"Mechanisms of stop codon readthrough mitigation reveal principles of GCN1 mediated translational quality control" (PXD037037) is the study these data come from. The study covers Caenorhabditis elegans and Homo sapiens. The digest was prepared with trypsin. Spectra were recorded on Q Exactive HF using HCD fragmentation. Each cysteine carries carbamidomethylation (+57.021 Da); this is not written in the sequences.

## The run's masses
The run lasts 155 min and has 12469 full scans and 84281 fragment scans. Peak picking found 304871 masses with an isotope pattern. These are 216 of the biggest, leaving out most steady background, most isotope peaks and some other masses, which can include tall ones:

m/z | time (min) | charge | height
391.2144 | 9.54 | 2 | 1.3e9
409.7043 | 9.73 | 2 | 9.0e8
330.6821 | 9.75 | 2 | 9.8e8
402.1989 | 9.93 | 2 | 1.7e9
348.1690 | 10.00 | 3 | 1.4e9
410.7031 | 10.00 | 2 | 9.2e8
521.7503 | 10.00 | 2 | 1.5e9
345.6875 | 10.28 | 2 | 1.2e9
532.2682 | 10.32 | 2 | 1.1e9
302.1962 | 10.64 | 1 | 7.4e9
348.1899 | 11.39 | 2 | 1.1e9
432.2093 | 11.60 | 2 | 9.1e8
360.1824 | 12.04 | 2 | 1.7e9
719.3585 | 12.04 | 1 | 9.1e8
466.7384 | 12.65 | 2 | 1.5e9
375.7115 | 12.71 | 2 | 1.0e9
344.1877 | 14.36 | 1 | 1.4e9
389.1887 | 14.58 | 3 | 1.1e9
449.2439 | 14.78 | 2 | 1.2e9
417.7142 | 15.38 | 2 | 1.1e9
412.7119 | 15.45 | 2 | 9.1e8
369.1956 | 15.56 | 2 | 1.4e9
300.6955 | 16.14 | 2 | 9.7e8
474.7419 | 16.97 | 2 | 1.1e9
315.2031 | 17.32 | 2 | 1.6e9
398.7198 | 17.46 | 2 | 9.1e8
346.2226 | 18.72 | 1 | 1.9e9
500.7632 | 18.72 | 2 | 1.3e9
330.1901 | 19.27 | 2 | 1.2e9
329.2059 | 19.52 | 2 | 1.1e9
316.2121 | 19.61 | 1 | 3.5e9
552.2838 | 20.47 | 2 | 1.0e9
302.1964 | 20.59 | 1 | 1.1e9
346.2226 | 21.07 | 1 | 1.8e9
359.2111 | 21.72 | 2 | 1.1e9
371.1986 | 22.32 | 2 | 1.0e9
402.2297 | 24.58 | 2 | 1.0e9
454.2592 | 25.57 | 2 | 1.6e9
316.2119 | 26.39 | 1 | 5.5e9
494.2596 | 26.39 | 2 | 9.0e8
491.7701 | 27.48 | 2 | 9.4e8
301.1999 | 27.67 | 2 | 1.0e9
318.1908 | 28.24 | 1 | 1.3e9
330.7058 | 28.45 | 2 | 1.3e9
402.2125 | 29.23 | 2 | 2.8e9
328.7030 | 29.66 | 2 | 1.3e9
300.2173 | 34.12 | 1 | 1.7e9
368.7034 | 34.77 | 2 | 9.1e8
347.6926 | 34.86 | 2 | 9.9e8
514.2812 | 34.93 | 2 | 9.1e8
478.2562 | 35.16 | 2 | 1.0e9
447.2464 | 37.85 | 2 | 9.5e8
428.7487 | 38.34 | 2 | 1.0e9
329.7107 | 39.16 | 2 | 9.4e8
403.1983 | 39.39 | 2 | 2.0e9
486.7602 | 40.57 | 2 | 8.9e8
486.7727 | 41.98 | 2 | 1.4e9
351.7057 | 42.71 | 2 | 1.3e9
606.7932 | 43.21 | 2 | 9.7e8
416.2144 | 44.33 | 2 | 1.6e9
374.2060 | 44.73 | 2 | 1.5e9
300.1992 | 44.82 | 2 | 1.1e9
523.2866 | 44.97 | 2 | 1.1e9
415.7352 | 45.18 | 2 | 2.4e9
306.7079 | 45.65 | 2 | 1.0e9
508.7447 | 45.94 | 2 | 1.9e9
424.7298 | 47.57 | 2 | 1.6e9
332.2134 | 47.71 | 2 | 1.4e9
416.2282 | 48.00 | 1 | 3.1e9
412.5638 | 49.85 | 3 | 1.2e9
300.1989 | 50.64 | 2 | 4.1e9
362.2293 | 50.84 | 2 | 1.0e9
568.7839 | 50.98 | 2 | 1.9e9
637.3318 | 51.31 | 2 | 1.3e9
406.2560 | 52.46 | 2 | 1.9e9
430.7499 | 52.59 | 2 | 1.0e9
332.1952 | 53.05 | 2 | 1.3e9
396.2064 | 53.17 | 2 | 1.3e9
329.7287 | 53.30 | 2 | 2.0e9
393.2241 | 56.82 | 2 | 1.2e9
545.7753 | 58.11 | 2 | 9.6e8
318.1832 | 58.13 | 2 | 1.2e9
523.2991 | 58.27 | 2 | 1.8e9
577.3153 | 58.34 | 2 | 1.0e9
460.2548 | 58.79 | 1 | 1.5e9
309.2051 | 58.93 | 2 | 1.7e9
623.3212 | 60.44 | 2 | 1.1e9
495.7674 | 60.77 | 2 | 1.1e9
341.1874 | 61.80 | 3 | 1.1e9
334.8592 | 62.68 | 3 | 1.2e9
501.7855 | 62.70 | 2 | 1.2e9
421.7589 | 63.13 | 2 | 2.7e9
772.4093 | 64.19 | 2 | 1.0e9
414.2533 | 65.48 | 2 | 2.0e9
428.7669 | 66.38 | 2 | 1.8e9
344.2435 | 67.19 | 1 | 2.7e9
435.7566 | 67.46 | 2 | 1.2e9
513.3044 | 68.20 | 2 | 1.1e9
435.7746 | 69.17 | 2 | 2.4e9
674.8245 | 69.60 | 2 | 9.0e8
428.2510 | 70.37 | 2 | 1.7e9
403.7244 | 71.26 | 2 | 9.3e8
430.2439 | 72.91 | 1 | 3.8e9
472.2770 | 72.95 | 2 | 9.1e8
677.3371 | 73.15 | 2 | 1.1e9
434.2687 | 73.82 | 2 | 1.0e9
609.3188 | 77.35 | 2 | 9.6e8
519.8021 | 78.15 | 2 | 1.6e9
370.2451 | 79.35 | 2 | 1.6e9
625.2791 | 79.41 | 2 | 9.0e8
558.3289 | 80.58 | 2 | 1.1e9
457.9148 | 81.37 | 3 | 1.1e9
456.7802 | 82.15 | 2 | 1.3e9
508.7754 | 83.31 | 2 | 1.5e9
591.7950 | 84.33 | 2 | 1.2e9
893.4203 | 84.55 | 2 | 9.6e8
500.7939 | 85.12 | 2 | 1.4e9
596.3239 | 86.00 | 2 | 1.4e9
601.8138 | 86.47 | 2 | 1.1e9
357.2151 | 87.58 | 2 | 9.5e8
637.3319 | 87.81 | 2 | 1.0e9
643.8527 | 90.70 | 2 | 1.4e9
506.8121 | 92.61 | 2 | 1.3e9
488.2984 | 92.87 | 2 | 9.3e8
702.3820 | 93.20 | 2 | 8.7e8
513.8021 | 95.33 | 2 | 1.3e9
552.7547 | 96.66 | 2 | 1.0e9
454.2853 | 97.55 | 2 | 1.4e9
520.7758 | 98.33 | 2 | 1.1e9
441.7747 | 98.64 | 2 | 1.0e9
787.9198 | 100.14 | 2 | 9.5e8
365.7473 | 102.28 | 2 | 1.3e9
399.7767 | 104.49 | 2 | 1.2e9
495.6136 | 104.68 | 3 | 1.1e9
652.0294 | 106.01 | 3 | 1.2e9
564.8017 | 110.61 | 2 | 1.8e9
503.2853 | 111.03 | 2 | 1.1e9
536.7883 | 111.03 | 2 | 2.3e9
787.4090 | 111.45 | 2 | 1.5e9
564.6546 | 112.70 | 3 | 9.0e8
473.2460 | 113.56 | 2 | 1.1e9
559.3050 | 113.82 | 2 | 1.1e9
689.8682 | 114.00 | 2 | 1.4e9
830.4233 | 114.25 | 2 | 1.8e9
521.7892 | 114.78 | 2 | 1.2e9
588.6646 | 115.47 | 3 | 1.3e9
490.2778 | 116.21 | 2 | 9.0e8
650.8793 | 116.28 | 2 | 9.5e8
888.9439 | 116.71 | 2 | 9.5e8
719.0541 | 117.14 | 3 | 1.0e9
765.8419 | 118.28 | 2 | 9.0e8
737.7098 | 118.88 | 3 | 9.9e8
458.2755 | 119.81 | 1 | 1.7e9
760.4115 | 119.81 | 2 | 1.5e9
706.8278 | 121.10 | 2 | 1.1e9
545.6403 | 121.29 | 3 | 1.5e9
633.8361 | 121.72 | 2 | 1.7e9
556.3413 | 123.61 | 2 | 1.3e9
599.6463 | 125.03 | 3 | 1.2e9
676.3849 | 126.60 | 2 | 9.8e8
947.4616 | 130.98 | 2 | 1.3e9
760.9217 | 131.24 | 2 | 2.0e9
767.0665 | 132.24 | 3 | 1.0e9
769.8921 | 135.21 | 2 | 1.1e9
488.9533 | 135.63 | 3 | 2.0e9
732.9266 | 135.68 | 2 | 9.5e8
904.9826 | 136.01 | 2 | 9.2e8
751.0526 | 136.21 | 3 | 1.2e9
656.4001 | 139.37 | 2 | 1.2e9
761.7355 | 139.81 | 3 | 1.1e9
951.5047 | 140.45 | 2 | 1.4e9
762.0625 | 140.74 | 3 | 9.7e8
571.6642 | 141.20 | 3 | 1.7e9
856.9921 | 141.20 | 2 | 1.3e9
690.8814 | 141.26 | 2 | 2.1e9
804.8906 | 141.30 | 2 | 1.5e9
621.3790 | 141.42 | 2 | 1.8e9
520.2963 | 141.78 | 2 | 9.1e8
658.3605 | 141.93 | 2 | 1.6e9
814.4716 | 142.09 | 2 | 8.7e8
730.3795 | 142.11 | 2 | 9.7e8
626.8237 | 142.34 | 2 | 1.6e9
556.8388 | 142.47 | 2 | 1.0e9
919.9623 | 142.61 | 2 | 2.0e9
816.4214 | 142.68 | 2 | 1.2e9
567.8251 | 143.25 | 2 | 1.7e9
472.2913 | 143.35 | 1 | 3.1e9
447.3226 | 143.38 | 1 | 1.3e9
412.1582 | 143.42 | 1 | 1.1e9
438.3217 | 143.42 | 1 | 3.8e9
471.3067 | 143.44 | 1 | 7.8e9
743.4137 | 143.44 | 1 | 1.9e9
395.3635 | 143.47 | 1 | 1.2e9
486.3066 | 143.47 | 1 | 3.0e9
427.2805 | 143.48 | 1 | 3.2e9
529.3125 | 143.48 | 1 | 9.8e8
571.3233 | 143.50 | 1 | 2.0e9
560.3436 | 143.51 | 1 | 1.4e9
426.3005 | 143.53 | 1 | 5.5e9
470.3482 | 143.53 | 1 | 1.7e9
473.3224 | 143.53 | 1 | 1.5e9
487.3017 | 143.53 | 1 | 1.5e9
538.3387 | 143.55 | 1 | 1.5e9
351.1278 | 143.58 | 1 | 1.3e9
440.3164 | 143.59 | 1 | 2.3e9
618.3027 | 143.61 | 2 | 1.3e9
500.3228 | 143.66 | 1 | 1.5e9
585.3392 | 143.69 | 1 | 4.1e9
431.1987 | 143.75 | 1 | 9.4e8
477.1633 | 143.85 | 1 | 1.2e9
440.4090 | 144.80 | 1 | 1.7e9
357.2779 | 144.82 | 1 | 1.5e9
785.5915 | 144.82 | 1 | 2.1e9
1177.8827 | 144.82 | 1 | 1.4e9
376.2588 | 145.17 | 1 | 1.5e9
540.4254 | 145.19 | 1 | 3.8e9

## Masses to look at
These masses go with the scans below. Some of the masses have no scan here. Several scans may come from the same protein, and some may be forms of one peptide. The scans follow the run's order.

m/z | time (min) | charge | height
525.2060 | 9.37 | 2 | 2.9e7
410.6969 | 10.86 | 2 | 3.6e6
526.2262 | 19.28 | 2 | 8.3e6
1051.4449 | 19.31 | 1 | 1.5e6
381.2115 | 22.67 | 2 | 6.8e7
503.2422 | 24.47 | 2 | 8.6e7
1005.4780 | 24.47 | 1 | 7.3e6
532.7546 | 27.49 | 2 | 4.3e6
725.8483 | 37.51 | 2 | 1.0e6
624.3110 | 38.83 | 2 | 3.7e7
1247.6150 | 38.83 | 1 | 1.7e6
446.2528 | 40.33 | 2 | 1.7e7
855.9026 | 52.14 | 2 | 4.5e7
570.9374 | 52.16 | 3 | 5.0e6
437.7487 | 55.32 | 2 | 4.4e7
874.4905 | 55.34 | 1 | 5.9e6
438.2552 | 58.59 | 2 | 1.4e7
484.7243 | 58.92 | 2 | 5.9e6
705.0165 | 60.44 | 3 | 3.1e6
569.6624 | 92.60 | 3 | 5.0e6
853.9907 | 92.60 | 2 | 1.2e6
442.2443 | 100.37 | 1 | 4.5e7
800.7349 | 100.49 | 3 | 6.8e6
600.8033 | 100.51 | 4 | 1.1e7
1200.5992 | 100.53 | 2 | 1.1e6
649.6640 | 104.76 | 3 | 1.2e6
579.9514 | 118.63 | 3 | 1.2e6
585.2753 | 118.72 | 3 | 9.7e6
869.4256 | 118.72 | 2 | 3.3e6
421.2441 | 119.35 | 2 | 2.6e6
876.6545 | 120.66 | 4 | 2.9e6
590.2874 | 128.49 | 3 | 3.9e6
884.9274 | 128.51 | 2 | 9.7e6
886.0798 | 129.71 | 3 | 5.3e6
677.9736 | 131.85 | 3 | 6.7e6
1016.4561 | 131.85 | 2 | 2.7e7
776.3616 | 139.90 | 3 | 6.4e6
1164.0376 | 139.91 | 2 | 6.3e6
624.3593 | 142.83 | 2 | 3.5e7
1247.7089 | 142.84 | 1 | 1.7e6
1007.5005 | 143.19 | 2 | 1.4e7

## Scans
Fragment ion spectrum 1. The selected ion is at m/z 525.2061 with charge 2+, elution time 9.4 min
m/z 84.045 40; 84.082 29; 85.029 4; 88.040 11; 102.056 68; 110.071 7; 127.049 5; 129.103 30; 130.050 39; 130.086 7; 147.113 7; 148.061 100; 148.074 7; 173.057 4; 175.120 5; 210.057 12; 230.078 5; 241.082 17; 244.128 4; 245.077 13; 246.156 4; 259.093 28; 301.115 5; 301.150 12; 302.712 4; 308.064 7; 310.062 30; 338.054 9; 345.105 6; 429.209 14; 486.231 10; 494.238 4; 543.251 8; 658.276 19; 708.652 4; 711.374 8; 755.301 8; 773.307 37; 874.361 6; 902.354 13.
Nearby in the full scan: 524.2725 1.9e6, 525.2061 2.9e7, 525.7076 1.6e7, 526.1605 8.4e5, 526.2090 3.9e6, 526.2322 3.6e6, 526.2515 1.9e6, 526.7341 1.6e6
Ranking:
1. KGDGAGGDDEE | 99%
From: Small ribosomal subunit protein uS4 (rps-9, Q20228)
What each peak is: 84.045 -> imm. E-H2O, 84.082 -> imm. K-NH3, 88.040 -> imm. D, 102.056 -> imm. E, 130.050 -> y1-H2O, 148.061 -> y1, 173.057 -> int GD, 230.078 -> int GDG, 245.077 -> int DE, 259.093 -> y2-H2O, 301.115 -> int GDGA, 301.150 -> b3, 345.105 -> int GGDD, 429.209 -> b5, 486.231 -> b6, 543.251 -> b7, 658.276 -> b8, 755.301 -> b9-H2O, 773.307 -> b9, 902.354 -> b10

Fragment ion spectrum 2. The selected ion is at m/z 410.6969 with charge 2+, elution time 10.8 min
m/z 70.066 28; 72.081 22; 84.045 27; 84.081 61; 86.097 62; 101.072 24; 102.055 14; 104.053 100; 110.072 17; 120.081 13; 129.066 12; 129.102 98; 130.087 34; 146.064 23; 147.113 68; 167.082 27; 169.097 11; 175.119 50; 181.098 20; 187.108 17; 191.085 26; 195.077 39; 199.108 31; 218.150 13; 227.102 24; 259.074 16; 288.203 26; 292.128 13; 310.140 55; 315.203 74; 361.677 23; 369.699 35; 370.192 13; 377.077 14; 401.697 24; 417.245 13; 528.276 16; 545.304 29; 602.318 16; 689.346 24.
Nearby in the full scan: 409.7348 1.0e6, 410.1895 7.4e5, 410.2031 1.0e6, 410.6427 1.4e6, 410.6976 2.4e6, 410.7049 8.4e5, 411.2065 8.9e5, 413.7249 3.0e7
Ranking:
1. MSSAEPAK | 99%
From: Uncharacterized protein (CELE_E03H12.7, O02129)
What each peak is: 70.066 -> imm. P, 84.045 -> imm. E-H2O, 84.081 -> imm. K-NH3, 102.055 -> imm. E, 104.053 -> imm. M, 129.102 -> y1-H2O, 130.087 -> y1-NH3, 147.113 -> y1, 191.085 -> a2, 218.150 -> y2, 315.203 -> y3, 401.697 -> parent-H2O++, 602.318 -> y6, 689.346 -> y7

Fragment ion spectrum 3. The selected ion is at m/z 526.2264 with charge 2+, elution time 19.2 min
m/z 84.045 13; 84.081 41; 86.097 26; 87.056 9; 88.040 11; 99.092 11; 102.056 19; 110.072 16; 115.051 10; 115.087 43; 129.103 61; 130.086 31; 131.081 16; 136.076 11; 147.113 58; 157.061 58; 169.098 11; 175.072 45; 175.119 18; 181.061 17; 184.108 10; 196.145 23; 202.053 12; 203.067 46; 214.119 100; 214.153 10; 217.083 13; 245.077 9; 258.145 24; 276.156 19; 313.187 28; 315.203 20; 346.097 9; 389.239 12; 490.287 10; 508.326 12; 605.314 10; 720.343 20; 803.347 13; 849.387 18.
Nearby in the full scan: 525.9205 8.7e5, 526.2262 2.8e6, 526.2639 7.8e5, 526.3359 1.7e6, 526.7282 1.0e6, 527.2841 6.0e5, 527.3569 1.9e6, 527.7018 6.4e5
Ranking:
1. SDEDDTLEK | 99%
From: Uncharacterized protein (CELE_E03H12.7, O02129)
What each peak is: 84.045 -> imm. E-H2O, 84.081 -> imm. K-NH3, 86.097 -> imm. L/I, 88.040 -> imm. D, 102.056 -> imm. E, 129.103 -> y1-H2O, 130.086 -> y1-NH3, 147.113 -> y1, 175.072 -> a2, 203.067 -> b2, 258.145 -> y2-H2O, 276.156 -> y2, 389.239 -> y3, 490.287 -> y4, 605.314 -> y5, 720.343 -> y6, 849.387 -> y7

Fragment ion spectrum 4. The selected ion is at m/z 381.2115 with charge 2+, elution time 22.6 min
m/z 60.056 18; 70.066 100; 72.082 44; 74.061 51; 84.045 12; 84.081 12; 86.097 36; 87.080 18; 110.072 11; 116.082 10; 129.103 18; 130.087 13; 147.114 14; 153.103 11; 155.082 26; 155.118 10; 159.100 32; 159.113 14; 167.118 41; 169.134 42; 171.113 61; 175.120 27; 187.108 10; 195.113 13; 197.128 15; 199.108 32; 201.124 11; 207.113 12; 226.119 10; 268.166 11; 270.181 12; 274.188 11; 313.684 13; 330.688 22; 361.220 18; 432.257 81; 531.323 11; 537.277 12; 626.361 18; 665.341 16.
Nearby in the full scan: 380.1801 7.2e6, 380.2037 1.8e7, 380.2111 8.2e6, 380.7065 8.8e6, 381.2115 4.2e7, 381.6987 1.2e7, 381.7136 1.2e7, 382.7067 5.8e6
Ranking:
1. ETLGSVR | 50%
2. TPTTSVR | 20%
What each peak is (best match): 72.082 -> imm. V, 74.061 -> imm. T, 84.045 -> imm. E-H2O, 86.097 -> imm. L/I, 175.120 -> y1, 274.188 -> y2, 361.220 -> y3, 531.323 -> y5

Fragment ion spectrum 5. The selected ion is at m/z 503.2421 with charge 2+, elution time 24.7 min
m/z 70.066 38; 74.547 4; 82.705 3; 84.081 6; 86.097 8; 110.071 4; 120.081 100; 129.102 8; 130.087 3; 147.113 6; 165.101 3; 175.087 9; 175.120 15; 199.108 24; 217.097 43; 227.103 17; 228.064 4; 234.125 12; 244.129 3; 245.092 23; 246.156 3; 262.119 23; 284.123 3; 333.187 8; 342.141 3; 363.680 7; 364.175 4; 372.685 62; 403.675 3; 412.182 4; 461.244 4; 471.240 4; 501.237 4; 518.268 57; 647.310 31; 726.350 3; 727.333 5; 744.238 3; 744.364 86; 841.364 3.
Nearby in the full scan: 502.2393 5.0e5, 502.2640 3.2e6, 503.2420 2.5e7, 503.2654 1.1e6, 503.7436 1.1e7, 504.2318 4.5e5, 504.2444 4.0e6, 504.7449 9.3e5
Ranking:
1. FNPEGQSAR | 99%
From: LAMP family protein lmp-1 (lmp-1, Q11117)
What each peak is: 70.066 -> imm. P, 120.081 -> imm. F, 175.120 -> y1, 199.108 -> int PE-CO, 227.103 -> int PE, 234.125 -> a2, 245.092 -> b2-NH3, 246.156 -> y2, 262.119 -> b2, 284.123 -> int PEG, 333.187 -> y3, 342.141 -> b3-NH3, 363.680 -> y7-H2O++, 364.175 -> y7-NH3++, 372.685 -> y7++, 412.182 -> int PEGQ, 461.244 -> y4, 501.237 -> y5-NH3, 518.268 -> y5, 647.310 -> y6, 726.350 -> y7-H2O, 727.333 -> y7-NH3, 744.364 -> y7

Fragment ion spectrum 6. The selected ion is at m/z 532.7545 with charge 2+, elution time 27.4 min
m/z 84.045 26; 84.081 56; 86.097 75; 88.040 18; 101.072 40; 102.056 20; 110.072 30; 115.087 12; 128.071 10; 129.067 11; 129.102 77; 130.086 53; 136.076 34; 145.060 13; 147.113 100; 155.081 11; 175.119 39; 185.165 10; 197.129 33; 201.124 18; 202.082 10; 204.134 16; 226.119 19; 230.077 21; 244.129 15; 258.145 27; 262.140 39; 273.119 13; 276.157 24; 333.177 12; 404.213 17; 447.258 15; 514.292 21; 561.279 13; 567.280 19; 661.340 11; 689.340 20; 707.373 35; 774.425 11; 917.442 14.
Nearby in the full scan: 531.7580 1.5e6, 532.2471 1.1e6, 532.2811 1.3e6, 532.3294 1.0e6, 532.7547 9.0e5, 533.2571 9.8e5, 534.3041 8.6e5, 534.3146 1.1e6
Ranking:
1. NDQPYGSVGK | 99%
From: 4-coumarate--CoA ligase (acs-14, Q19339)
What each peak is: 84.045 -> imm. Q-NH3, 84.081 -> imm. K-NH3, 88.040 -> imm. D, 101.072 -> imm. Q, 129.102 -> y1-H2O, 130.086 -> y1-NH3, 136.076 -> imm. Y, 147.113 -> y1, 202.082 -> a2, 204.134 -> y2, 226.119 -> int GSV-H2O, 230.077 -> b2, 244.129 -> int GSV, 447.258 -> y5, 707.373 -> y7

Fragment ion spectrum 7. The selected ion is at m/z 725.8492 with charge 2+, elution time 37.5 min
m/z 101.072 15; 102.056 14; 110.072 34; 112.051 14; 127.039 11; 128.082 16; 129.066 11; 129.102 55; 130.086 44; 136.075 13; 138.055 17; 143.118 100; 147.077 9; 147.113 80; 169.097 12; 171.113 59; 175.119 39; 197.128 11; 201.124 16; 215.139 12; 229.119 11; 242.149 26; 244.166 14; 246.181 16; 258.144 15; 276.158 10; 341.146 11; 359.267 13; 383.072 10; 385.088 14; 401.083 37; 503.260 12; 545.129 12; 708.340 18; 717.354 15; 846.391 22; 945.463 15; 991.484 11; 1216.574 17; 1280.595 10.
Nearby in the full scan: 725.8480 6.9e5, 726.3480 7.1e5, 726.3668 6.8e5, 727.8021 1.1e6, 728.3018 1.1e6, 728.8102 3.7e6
Ranking:
1. AVSSDDM[Oxidation]NQQLVK | 99%
From: LIM domain-containing protein unc-95 (unc-95, Q9NEZ5)
What each peak is: 101.072 -> imm. Q, 129.102 -> y1-H2O, 130.086 -> y1-NH3, 143.118 -> a2, 147.113 -> y1, 171.113 -> b2, 246.181 -> y2, 258.144 -> b3, 359.267 -> y3, 991.484 -> y8, 1216.574 -> y11-CH4SO, 1280.595 -> y11

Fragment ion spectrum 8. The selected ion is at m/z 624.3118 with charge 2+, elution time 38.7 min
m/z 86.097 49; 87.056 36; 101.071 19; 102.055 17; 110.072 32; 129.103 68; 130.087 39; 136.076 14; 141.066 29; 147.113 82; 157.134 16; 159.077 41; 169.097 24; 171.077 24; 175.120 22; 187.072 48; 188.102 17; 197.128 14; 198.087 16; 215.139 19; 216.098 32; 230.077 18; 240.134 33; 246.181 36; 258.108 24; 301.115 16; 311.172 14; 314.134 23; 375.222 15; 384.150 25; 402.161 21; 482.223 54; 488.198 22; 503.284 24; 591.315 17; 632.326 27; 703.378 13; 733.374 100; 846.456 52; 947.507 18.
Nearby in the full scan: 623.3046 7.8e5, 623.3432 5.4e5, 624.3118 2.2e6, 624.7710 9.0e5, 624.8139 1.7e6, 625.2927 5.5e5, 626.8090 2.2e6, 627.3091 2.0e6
Ranking:
1. ADNTLTEQEVK | 99%
From: 4-coumarate--CoA ligase (acs-14, Q19339)
What each peak is: 86.097 -> imm. L/I, 87.056 -> imm. N, 101.071 -> imm. Q, 102.055 -> imm. E, 129.103 -> y1-H2O, 130.087 -> y1-NH3, 147.113 -> y1, 159.077 -> a2, 187.072 -> b2, 188.102 -> int NT-CO, 197.128 -> int TL-H2O, 198.087 -> int NT-H2O, 215.139 -> int TL, 216.098 -> int NT, 230.077 -> int DN, 246.181 -> y2, 258.108 -> int EQ, 301.115 -> b3, 375.222 -> y3, 384.150 -> b4-H2O, 402.161 -> b4, 488.198 -> int TEQE, 503.284 -> y4, 632.326 -> y5, 733.374 -> y6, 846.456 -> y7, 947.507 -> y8

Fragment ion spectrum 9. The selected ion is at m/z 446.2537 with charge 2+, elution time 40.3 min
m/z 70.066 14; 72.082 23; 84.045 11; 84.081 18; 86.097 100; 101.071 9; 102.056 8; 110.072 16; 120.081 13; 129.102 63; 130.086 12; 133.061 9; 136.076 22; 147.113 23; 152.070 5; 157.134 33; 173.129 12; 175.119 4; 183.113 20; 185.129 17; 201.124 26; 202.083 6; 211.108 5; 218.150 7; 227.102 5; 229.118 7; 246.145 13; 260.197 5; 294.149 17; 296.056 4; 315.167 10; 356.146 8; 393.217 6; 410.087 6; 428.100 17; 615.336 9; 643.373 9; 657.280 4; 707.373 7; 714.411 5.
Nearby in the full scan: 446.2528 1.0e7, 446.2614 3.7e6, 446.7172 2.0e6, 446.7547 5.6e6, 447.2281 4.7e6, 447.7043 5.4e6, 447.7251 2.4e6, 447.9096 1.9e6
Ranking:
1. LASNLVM[Oxidation]K | 99%
From: 4-coumarate--CoA ligase (acs-14, Q19339)
What each peak is: 72.082 -> imm. V, 84.081 -> imm. K-NH3, 86.097 -> imm. L/I, 129.102 -> y1-H2O, 130.086 -> y1-NH3, 147.113 -> y1, 157.134 -> a2, 185.129 -> b2, 294.149 -> y2, 315.167 -> int SNL, 393.217 -> y3, 643.373 -> y6-CH4SO, 707.373 -> y6, 714.411 -> y7-CH4SO

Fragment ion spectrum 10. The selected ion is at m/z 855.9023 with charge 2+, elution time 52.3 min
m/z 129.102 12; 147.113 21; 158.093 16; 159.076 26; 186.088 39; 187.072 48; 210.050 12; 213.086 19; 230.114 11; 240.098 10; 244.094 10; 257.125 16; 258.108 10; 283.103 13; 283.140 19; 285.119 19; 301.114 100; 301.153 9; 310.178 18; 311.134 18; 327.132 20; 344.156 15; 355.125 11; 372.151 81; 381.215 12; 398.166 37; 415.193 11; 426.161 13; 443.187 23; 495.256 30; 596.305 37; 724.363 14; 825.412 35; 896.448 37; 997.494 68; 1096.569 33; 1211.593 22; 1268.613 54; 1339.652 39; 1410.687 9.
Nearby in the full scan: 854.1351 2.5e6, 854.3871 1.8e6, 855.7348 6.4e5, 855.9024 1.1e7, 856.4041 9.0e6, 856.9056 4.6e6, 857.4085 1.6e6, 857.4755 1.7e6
Ranking:
1. DANAAGDVTATQTNAYK | 99%
From: LAMP family protein lmp-1 (lmp-1, Q11117)
What each peak is: 129.102 -> y1-H2O, 147.113 -> y1, 158.093 -> int AN-CO, 159.076 -> a2, 186.088 -> int AN, 187.072 -> b2, 230.114 -> int TQ, 244.094 -> int AGD, 257.125 -> int ANA, 283.103 -> b3-H2O, 283.140 -> int ATQ-H2O, 301.114 -> b3, 301.153 -> int ATQ, 310.178 -> y2, 344.156 -> a4, 355.125 -> b4-NH3, 372.151 -> b4, 381.215 -> y3, 415.193 -> a5, 426.161 -> b5-NH3, 443.187 -> b5, 495.256 -> y4, 596.305 -> y5, 724.363 -> y6, 825.412 -> y7, 896.448 -> y8, 997.494 -> y9, 1096.569 -> y10, 1211.593 -> y11, 1268.613 -> y12, 1339.652 -> y13, 1410.687 -> y14

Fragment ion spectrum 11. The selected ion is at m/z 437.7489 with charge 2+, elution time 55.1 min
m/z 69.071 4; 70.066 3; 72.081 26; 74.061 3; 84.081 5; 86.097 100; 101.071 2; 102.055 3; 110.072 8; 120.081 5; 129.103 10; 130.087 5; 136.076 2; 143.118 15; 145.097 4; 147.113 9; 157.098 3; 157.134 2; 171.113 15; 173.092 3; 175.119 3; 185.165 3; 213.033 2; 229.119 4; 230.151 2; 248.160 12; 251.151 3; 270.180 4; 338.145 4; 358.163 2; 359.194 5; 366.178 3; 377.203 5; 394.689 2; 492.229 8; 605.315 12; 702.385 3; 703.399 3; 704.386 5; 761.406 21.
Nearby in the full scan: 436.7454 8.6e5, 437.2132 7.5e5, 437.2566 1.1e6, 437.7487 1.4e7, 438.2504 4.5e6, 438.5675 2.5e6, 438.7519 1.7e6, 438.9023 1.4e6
Ranking:
1. IGVLDETK | 99%
From: Small ribosomal subunit protein uS4 (rps-9, Q20228)
What each peak is: 72.081 -> imm. V, 74.061 -> imm. T, 84.081 -> imm. K-NH3, 86.097 -> imm. L/I, 102.055 -> imm. E, 129.103 -> y1-H2O, 130.087 -> y1-NH3, 143.118 -> a2, 147.113 -> y1, 157.098 -> int GV, 171.113 -> b2, 229.119 -> int LD, 230.151 -> y2-H2O, 248.160 -> y2, 270.180 -> b3, 358.163 -> int LDE, 359.194 -> y3-H2O, 377.203 -> y3, 492.229 -> y4, 605.315 -> y5, 704.386 -> y6, 761.406 -> y7

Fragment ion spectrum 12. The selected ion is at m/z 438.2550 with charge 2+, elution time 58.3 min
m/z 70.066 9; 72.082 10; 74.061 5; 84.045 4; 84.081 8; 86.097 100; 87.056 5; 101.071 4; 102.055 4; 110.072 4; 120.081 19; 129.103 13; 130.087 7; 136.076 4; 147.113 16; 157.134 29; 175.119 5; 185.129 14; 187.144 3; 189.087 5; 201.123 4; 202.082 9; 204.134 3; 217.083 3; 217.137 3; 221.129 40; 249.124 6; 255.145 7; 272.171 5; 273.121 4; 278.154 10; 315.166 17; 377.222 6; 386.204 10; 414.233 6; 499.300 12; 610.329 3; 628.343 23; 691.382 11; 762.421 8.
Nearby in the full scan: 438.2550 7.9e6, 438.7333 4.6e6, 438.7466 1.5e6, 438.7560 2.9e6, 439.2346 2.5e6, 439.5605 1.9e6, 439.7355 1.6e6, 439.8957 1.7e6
Relative to scan 9, the neutral mass is about 16.00 Da lighter. Recurring here: that scan's b2 and y1. Shifted by that mass: that scan's y2 to 278.154, y3 to 377.222, y6 to 691.382.
Ranking:
1. LASNLVMK | 99%
From: 4-coumarate--CoA ligase (acs-14, Q19339)
What each peak is: 72.082 -> imm. V, 84.081 -> imm. K-NH3, 86.097 -> imm. L/I, 87.056 -> imm. N, 129.103 -> y1-H2O, 130.087 -> y1-NH3, 147.113 -> y1, 157.134 -> a2, 185.129 -> b2, 202.082 -> int SN, 273.121 -> int ASN, 278.154 -> y2, 315.166 -> int SNL, 377.222 -> y3, 386.204 -> b4, 414.233 -> int SNLV, 691.382 -> y6, 762.421 -> y7

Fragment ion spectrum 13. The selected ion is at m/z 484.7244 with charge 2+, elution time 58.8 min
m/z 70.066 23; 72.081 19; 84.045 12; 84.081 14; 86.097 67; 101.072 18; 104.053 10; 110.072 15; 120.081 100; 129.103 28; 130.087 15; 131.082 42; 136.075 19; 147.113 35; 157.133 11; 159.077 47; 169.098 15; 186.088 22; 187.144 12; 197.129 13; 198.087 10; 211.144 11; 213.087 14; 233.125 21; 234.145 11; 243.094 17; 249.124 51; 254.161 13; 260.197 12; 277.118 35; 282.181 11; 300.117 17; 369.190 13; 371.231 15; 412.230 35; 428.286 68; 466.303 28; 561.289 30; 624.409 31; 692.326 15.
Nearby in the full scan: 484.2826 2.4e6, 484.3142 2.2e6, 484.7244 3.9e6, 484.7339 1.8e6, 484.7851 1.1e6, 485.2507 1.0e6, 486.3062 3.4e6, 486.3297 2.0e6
Ranking:
1. FEMPTESK | 95%
From: Uncharacterized protein (CELE_E03H12.7, O02129)
What each peak is: 70.066 -> imm. P, 84.045 -> imm. E-H2O, 84.081 -> imm. K-NH3, 104.053 -> imm. M, 120.081 -> imm. F, 129.103 -> y1-H2O, 130.087 -> y1-NH3, 147.113 -> y1, 234.145 -> y2, 249.124 -> a2, 277.118 -> b2, 561.289 -> y5, 692.326 -> y6

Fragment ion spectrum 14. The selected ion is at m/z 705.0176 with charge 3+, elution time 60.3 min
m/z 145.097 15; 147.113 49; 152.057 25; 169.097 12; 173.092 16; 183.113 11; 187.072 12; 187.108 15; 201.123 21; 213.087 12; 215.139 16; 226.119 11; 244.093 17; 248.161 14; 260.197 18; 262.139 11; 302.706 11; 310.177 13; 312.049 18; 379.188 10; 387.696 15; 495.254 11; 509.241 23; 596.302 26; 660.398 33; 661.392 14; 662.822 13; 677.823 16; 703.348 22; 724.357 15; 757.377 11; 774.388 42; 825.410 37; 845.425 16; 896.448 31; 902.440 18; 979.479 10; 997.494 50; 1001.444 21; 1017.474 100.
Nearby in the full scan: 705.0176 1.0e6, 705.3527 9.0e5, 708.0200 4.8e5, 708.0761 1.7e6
Against scan 10, the neutral mass is about 402.24 Da heavier. Shared peaks include scan 10's y1, y2, y4, y5, y6, y7, y8 and y9. Moved by the same mass: scan 10's b3 to 703.348 (b6 here), b4 to 774.388 (b7 here), b5 to 845.425 (b8 here).
Ranking:
1. FVRDANAAGDVTATQTNAYK | 99%
From: LAMP family protein lmp-1 (lmp-1, Q11117)
What each peak is: 145.097 -> int TA-CO, 147.113 -> y1, 173.092 -> int TA, 183.113 -> int VT-H2O, 187.072 -> int DA, 201.123 -> int VT, 244.093 -> int AGD, 310.177 -> y2, 379.188 -> b7-NH3++, 387.696 -> b7++, 495.254 -> y4, 509.241 -> b10++, 596.302 -> y5, 703.348 -> b6, 724.357 -> y6, 774.388 -> b7, 825.410 -> y7, 845.425 -> b8, 896.448 -> y8, 902.440 -> b9, 979.479 -> y9-H2O, 997.494 -> y9, 1017.474 -> b10

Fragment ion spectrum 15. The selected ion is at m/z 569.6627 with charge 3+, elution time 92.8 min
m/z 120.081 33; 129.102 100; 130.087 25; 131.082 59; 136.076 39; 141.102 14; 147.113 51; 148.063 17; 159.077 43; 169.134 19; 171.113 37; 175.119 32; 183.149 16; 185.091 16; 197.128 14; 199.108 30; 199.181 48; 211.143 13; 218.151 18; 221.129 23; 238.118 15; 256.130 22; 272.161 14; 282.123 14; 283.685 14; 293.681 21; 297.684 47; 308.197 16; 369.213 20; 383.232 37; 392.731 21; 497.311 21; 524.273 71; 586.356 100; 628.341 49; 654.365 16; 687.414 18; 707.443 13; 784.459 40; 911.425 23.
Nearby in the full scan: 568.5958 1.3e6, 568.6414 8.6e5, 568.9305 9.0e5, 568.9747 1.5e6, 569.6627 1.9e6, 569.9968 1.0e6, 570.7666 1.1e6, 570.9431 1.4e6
Ranking:
1. SAIKPPITDPTPSALAK | 99%
From: Uncharacterized protein (CELE_E03H12.7, O02129)
What each peak is: 129.102 -> y1-H2O, 130.087 -> y1-NH3, 131.082 -> a2, 147.113 -> y1, 159.077 -> b2, 171.113 -> int PT-CO, 183.149 -> int PI-CO, 185.091 -> int PS, 199.108 -> int PT, 211.143 -> int PI, 218.151 -> y2, 238.118 -> int PSA-H2O, 256.130 -> int PSA, 272.161 -> b3, 293.681 -> y6++, 297.684 -> b6++, 308.197 -> int PPI, 369.213 -> int PSAL, 383.232 -> b4-NH3, 392.731 -> y8++, 497.311 -> b5, 524.273 -> int PPITD, 586.356 -> y6, 654.365 -> y13++, 687.414 -> y7, 707.443 -> b7, 784.459 -> y8

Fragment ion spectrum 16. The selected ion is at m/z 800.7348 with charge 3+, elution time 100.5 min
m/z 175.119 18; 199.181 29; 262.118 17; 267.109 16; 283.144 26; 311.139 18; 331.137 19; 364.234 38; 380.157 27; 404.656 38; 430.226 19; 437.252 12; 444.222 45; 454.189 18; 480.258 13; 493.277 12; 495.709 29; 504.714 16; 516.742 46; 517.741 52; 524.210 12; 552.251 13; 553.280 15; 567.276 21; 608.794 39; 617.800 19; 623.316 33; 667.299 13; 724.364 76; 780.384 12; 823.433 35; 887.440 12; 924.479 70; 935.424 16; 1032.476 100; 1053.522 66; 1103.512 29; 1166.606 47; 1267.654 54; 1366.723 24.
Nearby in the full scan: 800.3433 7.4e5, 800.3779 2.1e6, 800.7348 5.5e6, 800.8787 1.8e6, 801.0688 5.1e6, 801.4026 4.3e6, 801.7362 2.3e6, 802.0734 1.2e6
Ranking:
1. ILHEAEGHM[Oxidation]VTLETVTGEVYR | 99%
From: Small nuclear ribonucleoprotein Sm D3 (snr-1, Q17348)
What each peak is: 175.119 -> y1, 199.181 -> a2, 267.109 -> int HE, 364.234 -> b3, 437.252 -> y3, 444.222 -> b8++, 493.277 -> b4, 517.741 -> b9++, 567.276 -> b10++, 608.794 -> b11-H2O++, 617.800 -> b11++, 623.316 -> y5, 724.364 -> y6, 780.384 -> b14-H2O++, 823.433 -> y7, 887.440 -> b8, 924.479 -> y8, 1053.522 -> y9, 1166.606 -> y10, 1267.654 -> y11, 1366.723 -> y12

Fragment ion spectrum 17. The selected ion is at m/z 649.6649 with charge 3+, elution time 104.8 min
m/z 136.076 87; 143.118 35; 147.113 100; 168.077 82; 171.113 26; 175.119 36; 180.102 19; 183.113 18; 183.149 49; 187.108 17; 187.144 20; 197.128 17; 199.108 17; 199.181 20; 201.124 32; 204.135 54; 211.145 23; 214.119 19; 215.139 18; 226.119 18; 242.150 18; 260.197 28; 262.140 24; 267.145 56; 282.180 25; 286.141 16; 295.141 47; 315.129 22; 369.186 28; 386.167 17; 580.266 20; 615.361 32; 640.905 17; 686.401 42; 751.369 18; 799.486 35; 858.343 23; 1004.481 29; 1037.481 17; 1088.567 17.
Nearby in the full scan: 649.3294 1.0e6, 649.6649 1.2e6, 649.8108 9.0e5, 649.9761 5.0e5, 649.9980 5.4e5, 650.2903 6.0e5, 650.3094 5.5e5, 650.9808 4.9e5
Ranking:
1. ISERPYHEM[Oxidation]LLDAIDK as its M+1 isotope | 25%
From: 4-coumarate--CoA ligase (acs-14, Q19339), if the peptide is right
What each peak is: 136.076 -> imm. Y, 147.113 -> y1, 183.113 -> b2-H2O, 201.124 -> b2, 262.140 -> y2, 580.266 -> b9++

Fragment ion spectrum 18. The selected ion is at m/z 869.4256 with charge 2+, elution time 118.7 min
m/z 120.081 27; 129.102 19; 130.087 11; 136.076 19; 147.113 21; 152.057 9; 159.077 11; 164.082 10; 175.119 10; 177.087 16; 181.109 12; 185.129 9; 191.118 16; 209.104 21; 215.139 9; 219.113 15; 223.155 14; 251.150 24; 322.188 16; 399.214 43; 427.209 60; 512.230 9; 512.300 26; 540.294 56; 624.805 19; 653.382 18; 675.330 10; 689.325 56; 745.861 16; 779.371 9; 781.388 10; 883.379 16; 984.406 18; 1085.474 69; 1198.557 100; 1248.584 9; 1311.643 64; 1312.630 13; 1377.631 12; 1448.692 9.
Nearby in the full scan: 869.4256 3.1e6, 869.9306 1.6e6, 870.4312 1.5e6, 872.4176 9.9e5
Ranking:
1. AFAHLITTGAQDELASA, carrying a sodium ion in place of a proton (+21.982 Da) at an undetermined site | 90%
From: Myosin regulatory light chain 1 (mlc-1, P19625) (or a close relative)
What each peak is: 120.081 -> imm. F, 159.077 -> y2-H2O, 177.087 -> y2, 181.109 -> int AH-CO, 185.129 -> int LA, 191.118 -> a2, 209.104 -> int AH, 215.139 -> int IT, 219.113 -> b2, 223.155 -> int HL-CO, 251.150 -> int HL, 322.188 -> int AHL, 399.214 -> a4, 427.209 -> b4, 512.230 -> y5, 512.300 -> a5, 540.294 -> b5, 653.382 -> b6, 689.325 -> b13++, 745.861 -> b14++, 781.388 -> b15++, 883.379 -> y9, 1085.474 -> y11, 1198.557 -> y12, 1311.643 -> y13, 1377.631 -> b13, 1448.692 -> y14

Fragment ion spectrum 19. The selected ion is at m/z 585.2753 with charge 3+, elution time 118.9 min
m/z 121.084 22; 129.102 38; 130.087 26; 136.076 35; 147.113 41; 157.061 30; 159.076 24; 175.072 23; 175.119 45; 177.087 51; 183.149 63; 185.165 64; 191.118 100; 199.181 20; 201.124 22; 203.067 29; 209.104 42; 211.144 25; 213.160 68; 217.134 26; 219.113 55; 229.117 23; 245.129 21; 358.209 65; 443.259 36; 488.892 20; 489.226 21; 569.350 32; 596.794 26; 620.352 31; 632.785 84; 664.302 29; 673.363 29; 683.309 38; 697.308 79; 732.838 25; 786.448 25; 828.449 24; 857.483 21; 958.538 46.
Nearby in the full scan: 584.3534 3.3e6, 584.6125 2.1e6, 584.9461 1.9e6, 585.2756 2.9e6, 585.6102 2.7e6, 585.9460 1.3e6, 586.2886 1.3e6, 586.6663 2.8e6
Ranking:
1. AFAHLITTGAQDELASA plus a calcium ion in place of two protons (+37.947 Da), site not determined | 40%
From: Myosin regulatory light chain 1 (mlc-1, P19625) (or a close relative), if the peptide is right
What each peak is: 159.076 -> y2-H2O, 177.087 -> y2, 191.118 -> a2, 219.113 -> b2, 488.892 -> y14+++, 489.226 -> y14+++ M+1, 632.785 -> b12++, 697.308 -> b13++, 732.838 -> y14++

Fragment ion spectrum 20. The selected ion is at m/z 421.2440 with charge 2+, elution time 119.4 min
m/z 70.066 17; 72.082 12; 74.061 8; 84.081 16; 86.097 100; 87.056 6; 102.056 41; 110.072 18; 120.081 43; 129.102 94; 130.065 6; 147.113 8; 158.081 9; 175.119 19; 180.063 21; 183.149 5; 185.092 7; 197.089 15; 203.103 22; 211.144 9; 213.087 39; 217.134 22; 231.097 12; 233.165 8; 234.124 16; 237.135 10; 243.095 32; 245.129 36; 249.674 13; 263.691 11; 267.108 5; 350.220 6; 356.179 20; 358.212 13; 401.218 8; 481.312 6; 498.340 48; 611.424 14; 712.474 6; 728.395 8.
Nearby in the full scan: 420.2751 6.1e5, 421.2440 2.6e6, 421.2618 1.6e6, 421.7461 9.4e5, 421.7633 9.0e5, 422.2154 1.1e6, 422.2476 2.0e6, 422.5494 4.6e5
Ranking: not identified

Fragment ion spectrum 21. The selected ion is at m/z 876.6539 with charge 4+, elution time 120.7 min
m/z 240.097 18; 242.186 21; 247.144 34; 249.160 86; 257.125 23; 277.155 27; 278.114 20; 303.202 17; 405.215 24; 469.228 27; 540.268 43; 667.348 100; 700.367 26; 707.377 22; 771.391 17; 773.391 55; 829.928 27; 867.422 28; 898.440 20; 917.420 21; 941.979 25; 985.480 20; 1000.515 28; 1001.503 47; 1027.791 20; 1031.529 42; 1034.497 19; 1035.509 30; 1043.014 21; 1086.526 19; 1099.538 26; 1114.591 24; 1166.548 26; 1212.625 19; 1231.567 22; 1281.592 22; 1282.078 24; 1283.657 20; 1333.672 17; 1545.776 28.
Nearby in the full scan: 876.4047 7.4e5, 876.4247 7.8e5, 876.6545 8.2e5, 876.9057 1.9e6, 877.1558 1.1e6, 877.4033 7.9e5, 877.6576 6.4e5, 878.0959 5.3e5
Ranking:
1. YIQQGYGMTECSMASHLPDLRNDQPYGSVGK as its M+1 isotope | 90%
From: 4-coumarate--CoA ligase (acs-14, Q19339)
What each peak is: 249.160 -> a2, 257.125 -> int QQ, 277.155 -> b2, 278.114 -> int GYG, 303.202 -> y3, 405.215 -> b3, 667.348 -> y12++, 707.377 -> y7, 773.391 -> y14++, 829.928 -> y15++, 917.420 -> y25+++, 941.979 -> y17++, 1034.497 -> y19-NH3++, 1043.014 -> y19++, 1086.526 -> y20++, 1166.548 -> y21++, 1281.592 -> y23++, 1333.672 -> y12, 1545.776 -> y14

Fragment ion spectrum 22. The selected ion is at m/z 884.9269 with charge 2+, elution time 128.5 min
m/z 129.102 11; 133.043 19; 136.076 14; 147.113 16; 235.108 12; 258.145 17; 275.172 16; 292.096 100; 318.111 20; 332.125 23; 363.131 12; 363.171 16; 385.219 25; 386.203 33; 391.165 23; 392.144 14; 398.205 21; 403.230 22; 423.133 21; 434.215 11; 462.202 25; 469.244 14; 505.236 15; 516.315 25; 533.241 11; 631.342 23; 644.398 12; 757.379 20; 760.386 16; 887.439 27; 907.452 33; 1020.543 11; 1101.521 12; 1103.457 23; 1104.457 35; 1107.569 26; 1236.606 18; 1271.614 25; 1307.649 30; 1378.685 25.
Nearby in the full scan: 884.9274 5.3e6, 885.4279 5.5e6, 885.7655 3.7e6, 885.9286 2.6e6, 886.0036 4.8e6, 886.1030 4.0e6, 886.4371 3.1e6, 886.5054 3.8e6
Ranking:
1. SGM[Oxidation]VAAESIFEDIQQK | 99%
From: Electron transfer flavoprotein-ubiquinone oxidoreductase, mitochondrial (let-721, Q11190)
What each peak is: 129.102 -> y1-H2O, 147.113 -> y1, 258.145 -> y2-NH3, 275.172 -> y2, 292.096 -> b3, 363.171 -> a4, 385.219 -> y3-H2O, 386.203 -> y3-NH3, 391.165 -> b4, 392.144 -> int FED, 398.205 -> b5-CH4SO, 403.230 -> y3, 462.202 -> b5, 469.244 -> b6-CH4SO, 516.315 -> y4, 533.241 -> b6, 631.342 -> y5, 760.386 -> y6, 907.452 -> y7, 1020.543 -> y8, 1107.569 -> y9, 1236.606 -> y10, 1307.649 -> y11, 1378.685 -> y12

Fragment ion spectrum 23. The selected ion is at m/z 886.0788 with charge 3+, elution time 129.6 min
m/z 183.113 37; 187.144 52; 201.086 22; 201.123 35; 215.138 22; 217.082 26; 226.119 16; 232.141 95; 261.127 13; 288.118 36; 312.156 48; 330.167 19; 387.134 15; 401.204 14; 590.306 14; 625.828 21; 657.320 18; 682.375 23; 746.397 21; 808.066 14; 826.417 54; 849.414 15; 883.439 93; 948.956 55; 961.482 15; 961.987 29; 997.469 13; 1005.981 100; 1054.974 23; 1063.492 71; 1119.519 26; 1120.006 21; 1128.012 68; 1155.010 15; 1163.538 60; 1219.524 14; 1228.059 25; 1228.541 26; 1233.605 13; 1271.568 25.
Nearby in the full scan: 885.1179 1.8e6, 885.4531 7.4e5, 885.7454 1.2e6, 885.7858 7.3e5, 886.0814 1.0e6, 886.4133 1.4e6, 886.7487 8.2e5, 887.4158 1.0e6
Ranking:
1. LSEAEDNMNCQLAETVVTFRDGR as its M+1 isotope | 99%
From: Small nuclear ribonucleoprotein Sm D3 (snr-1, Q17348)
What each peak is: 183.113 -> b2-H2O, 201.086 -> int EA, 201.123 -> b2, 217.082 -> int SE, 232.141 -> y2, 288.118 -> int SEA, 312.156 -> b3-H2O, 330.167 -> b3, 401.204 -> b4, 590.306 -> y10++, 625.828 -> y11++, 682.375 -> y12++, 746.397 -> y13++, 826.417 -> y14++, 883.439 -> y15++, 948.956 -> y16++, 997.469 -> y17-NH3++, 1005.981 -> y17++, 1054.974 -> y18-NH3++, 1063.492 -> y18++, 1128.012 -> y19++, 1163.538 -> y20++, 1228.059 -> y21++, 1271.568 -> y22++

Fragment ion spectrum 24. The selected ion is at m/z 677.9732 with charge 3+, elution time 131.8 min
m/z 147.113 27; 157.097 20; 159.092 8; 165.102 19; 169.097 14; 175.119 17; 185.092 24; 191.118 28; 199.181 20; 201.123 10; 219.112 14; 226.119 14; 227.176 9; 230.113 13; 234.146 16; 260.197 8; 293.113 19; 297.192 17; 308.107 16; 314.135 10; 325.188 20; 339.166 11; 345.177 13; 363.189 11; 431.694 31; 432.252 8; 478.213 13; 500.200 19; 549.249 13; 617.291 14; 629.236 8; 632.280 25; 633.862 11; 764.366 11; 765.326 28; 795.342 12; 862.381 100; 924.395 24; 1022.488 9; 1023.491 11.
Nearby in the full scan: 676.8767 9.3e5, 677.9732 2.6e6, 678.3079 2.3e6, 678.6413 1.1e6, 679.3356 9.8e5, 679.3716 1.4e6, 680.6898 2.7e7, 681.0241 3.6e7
Ranking:
1. FCPAGVYEFVPSEADESK | 99%
From: Electron transfer flavoprotein-ubiquinone oxidoreductase, mitochondrial (let-721, Q11190)
What each peak is: 147.113 -> y1, 157.097 -> int GV, 169.097 -> int PA, 185.092 -> int PS, 226.119 -> int PAG, 234.146 -> y2, 293.113 -> int YE, 308.107 -> b2, 314.135 -> int PSE, 325.188 -> int PAGV, 345.177 -> y3-H2O, 363.189 -> y3, 431.694 -> y8++, 478.213 -> y4, 500.200 -> int PSEAD, 549.249 -> y5, 617.291 -> int PAGVYE, 632.280 -> b6, 765.326 -> y7, 795.342 -> b7, 862.381 -> y8, 924.395 -> b8

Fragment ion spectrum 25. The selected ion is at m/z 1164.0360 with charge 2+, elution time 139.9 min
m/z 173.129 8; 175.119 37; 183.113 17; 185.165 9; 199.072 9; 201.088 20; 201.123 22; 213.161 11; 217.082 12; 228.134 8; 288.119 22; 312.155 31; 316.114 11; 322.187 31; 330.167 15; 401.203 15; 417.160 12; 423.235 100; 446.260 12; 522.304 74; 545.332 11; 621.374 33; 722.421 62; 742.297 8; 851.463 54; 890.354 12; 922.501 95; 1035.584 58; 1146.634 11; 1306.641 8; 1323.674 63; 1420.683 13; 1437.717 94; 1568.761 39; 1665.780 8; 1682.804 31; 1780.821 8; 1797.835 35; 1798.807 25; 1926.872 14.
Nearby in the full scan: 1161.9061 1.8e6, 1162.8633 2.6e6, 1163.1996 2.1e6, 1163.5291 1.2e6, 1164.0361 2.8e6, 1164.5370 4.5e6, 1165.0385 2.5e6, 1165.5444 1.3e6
Ranking:
1. LSEAEDNMNCQLAETVVTFR | 99%
From: Small nuclear ribonucleoprotein Sm D3 (snr-1, Q17348)
What each peak is: 173.129 -> a2, 175.119 -> y1, 183.113 -> b2-H2O, 199.072 -> int SE-H2O, 201.088 -> int EA, 201.123 -> b2, 217.082 -> int SE, 288.119 -> int SEA, 312.155 -> b3-H2O, 316.114 -> int AED, 322.187 -> y2, 330.167 -> b3, 401.203 -> b4, 417.160 -> int SEAE, 423.235 -> y3, 522.304 -> y4, 621.374 -> y5, 722.421 -> y6, 742.297 -> b7-NH3, 851.463 -> y7, 890.354 -> b8, 922.501 -> y8, 1035.584 -> y9, 1306.641 -> y11-NH3, 1323.674 -> y11, 1420.683 -> y12-NH3, 1437.717 -> y12, 1568.761 -> y13, 1665.780 -> y14-NH3, 1682.804 -> y14, 1797.835 -> y15, 1926.872 -> y16

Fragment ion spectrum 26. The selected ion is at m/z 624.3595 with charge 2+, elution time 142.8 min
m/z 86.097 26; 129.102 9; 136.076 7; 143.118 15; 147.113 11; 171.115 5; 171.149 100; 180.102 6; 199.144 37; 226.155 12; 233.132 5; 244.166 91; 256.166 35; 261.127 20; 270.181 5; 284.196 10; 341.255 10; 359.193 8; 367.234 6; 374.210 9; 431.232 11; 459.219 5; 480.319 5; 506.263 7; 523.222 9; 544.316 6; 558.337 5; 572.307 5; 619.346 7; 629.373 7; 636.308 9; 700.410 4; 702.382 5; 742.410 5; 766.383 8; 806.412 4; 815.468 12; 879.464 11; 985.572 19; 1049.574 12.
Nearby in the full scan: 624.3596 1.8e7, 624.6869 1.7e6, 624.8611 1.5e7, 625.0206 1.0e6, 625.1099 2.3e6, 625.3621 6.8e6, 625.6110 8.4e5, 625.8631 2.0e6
Ranking:
1. VVGILM[Oxidation]IFDPK | 99%
From: Secreted protein (perm-2, O44145)
What each peak is: 86.097 -> imm. L/I, 129.102 -> y1-H2O, 143.118 -> int GI-CO, 147.113 -> y1, 171.115 -> int GI, 171.149 -> a2, 199.144 -> b2, 226.155 -> y2-H2O, 233.132 -> int LM[Oxidation]-CO, 244.166 -> y2, 256.166 -> b3, 261.127 -> int LM[Oxidation], 270.181 -> int VGI, 284.196 -> int GIL, 359.193 -> y3, 374.210 -> int ILM[Oxidation], 431.232 -> y7-H2O++, 506.263 -> y4, 523.222 -> int M[Oxidation]IFD, 619.346 -> y5, 629.373 -> b6, 702.382 -> y6-CH4SO, 766.383 -> y6, 815.468 -> y7-CH4SO, 879.464 -> y7, 985.572 -> y9-CH4SO, 1049.574 -> y9

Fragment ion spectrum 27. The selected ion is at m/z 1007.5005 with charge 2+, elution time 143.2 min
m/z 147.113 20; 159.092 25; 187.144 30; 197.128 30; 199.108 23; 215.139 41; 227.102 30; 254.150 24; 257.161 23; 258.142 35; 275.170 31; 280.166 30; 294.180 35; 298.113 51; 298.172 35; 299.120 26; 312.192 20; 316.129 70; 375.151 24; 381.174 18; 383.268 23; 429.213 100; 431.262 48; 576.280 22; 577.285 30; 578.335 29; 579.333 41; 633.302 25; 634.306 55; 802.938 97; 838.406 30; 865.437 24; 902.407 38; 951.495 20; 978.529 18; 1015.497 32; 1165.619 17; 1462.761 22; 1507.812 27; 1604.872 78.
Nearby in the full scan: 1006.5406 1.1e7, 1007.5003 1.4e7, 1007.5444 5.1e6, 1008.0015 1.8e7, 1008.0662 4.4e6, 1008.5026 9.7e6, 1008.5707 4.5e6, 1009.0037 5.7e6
Ranking:
1. LTGTDPEATIIGAFAM[Oxidation]FDK | 60%
From: Myosin regulatory light chain 1 (mlc-1, P19625), if the peptide is right
What each peak is: 147.113 -> y1, 187.144 -> a2, 197.128 -> b2-H2O, 215.139 -> b2, 254.150 -> b3-H2O, 838.406 -> y8-CH4SO, 902.407 -> y8, 951.495 -> y9-CH4SO, 1015.497 -> y9, 1165.619 -> y11-CH4SO, 1462.761 -> y14-CH4SO

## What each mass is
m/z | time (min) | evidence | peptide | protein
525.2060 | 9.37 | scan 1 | KGDGAGGDDEE | rps-9
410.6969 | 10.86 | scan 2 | MSSAEPAK | Uncharacterized protein (O02129)
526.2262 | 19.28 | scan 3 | SDEDDTLEK | Uncharacterized protein (O02129)
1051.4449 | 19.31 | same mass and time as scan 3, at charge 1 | SDEDDTLEK | Uncharacterized protein (O02129)
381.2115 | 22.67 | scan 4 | ETLGSVR (only a guess) | -
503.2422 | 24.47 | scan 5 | FNPEGQSAR | lmp-1
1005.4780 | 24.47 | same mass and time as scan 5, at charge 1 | FNPEGQSAR | lmp-1
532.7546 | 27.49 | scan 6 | NDQPYGSVGK | acs-14
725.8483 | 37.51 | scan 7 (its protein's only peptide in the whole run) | AVSSDDM[Oxidation]NQQLVK | unc-95 (rests on one peptide)
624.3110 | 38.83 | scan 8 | ADNTLTEQEVK | acs-14
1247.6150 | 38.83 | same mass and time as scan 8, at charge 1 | ADNTLTEQEVK | acs-14
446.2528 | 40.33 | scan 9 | LASNLVM[Oxidation]K | acs-14
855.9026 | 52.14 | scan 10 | DANAAGDVTATQTNAYK | lmp-1
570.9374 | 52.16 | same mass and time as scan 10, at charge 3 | DANAAGDVTATQTNAYK | lmp-1
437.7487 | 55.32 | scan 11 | IGVLDETK | rps-9
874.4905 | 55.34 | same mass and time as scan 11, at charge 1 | IGVLDETK | rps-9
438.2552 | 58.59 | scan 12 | LASNLVMK | acs-14
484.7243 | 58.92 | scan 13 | FEMPTESK | Uncharacterized protein (O02129)
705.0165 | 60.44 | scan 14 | FVRDANAAGDVTATQTNAYK | lmp-1
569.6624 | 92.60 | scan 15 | SAIKPPITDPTPSALAK | Uncharacterized protein (O02129)
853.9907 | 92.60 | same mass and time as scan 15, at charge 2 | SAIKPPITDPTPSALAK | Uncharacterized protein (O02129)
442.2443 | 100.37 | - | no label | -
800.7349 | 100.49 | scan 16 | ILHEAEGHM[Oxidation]VTLETVTGEVYR | snr-1
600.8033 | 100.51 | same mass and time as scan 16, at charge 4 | ILHEAEGHM[Oxidation]VTLETVTGEVYR | snr-1
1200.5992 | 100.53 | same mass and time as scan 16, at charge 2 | ILHEAEGHM[Oxidation]VTLETVTGEVYR | snr-1
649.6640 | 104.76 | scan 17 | ISERPYHEM[Oxidation]LLDAIDK as its M+1 isotope (only a guess) | acs-14, if the peptide is right
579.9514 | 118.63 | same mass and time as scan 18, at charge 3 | AFAHLITTGAQDELASA with a sodium ion in place of a proton (+21.982 Da); the site is not settled | mlc-1 (or a close relative)
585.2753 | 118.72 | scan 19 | AFAHLITTGAQDELASA, carrying a calcium ion in place of two protons (+37.947 Da) at an undetermined site (only a guess) | mlc-1 (or a close relative), if the peptide is right
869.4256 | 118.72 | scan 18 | AFAHLITTGAQDELASA plus a sodium ion in place of a proton (+21.982 Da), site not determined | mlc-1 (or a close relative)
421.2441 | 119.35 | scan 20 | no label | -
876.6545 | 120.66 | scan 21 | YIQQGYGMTECSMASHLPDLRNDQPYGSVGK as its M+1 isotope | acs-14
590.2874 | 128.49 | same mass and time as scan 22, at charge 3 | SGM[Oxidation]VAAESIFEDIQQK | let-721
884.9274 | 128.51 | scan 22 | SGM[Oxidation]VAAESIFEDIQQK | let-721
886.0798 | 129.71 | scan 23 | LSEAEDNMNCQLAETVVTFRDGR as its M+1 isotope | snr-1
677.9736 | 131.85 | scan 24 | FCPAGVYEFVPSEADESK | let-721
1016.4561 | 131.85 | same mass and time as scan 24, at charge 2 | FCPAGVYEFVPSEADESK | let-721
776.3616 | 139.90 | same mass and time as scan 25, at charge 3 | LSEAEDNMNCQLAETVVTFR | snr-1
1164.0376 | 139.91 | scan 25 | LSEAEDNMNCQLAETVVTFR | snr-1
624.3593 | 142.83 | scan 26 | VVGILM[Oxidation]IFDPK | perm-2
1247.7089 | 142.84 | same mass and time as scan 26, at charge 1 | VVGILM[Oxidation]IFDPK | perm-2
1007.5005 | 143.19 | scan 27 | LTGTDPEATIIGAFAM[Oxidation]FDK (uncertain) | mlc-1, if the peptide is right

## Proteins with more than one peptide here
- Scans 1 and 11: 2 peptides of Small ribosomal subunit protein uS4 (rps-9, Q20228). These scans cover residues 83-90 and 179-189 of its 189 residues.
- Scans 2, 3, 13 and 15: 4 peptides of Uncharacterized protein (CELE_E03H12.7, O02129). These scans cover residues 42-66, 108-115 and 140-148 of its 168 residues.
- Scans 5, 10 and 14: 3 peptides of LAMP family protein lmp-1 (lmp-1, Q11117). These scans cover residues 85-93 and 133-152 of its 237 residues.
- Scans 6, 8, 9, 12 and 21: 4 peptides of 4-coumarate--CoA ligase (acs-14, Q19339). These scans cover residues 337-375 and 490-500 of its 544 residues. Scan 17 may belong here too.
- Scans 16, 23 and 25: 3 peptides of Small nuclear ribonucleoprotein Sm D3 (snr-1, Q17348). These scans cover residues 10-30 and 33-55 of its 136 residues.
- Scans 22 and 24: 2 peptides of Electron transfer flavoprotein-ubiquinone oxidoreductase, mitochondrial (let-721, Q11190). These scans cover residues 387-402 and 539-556 of its 597 residues.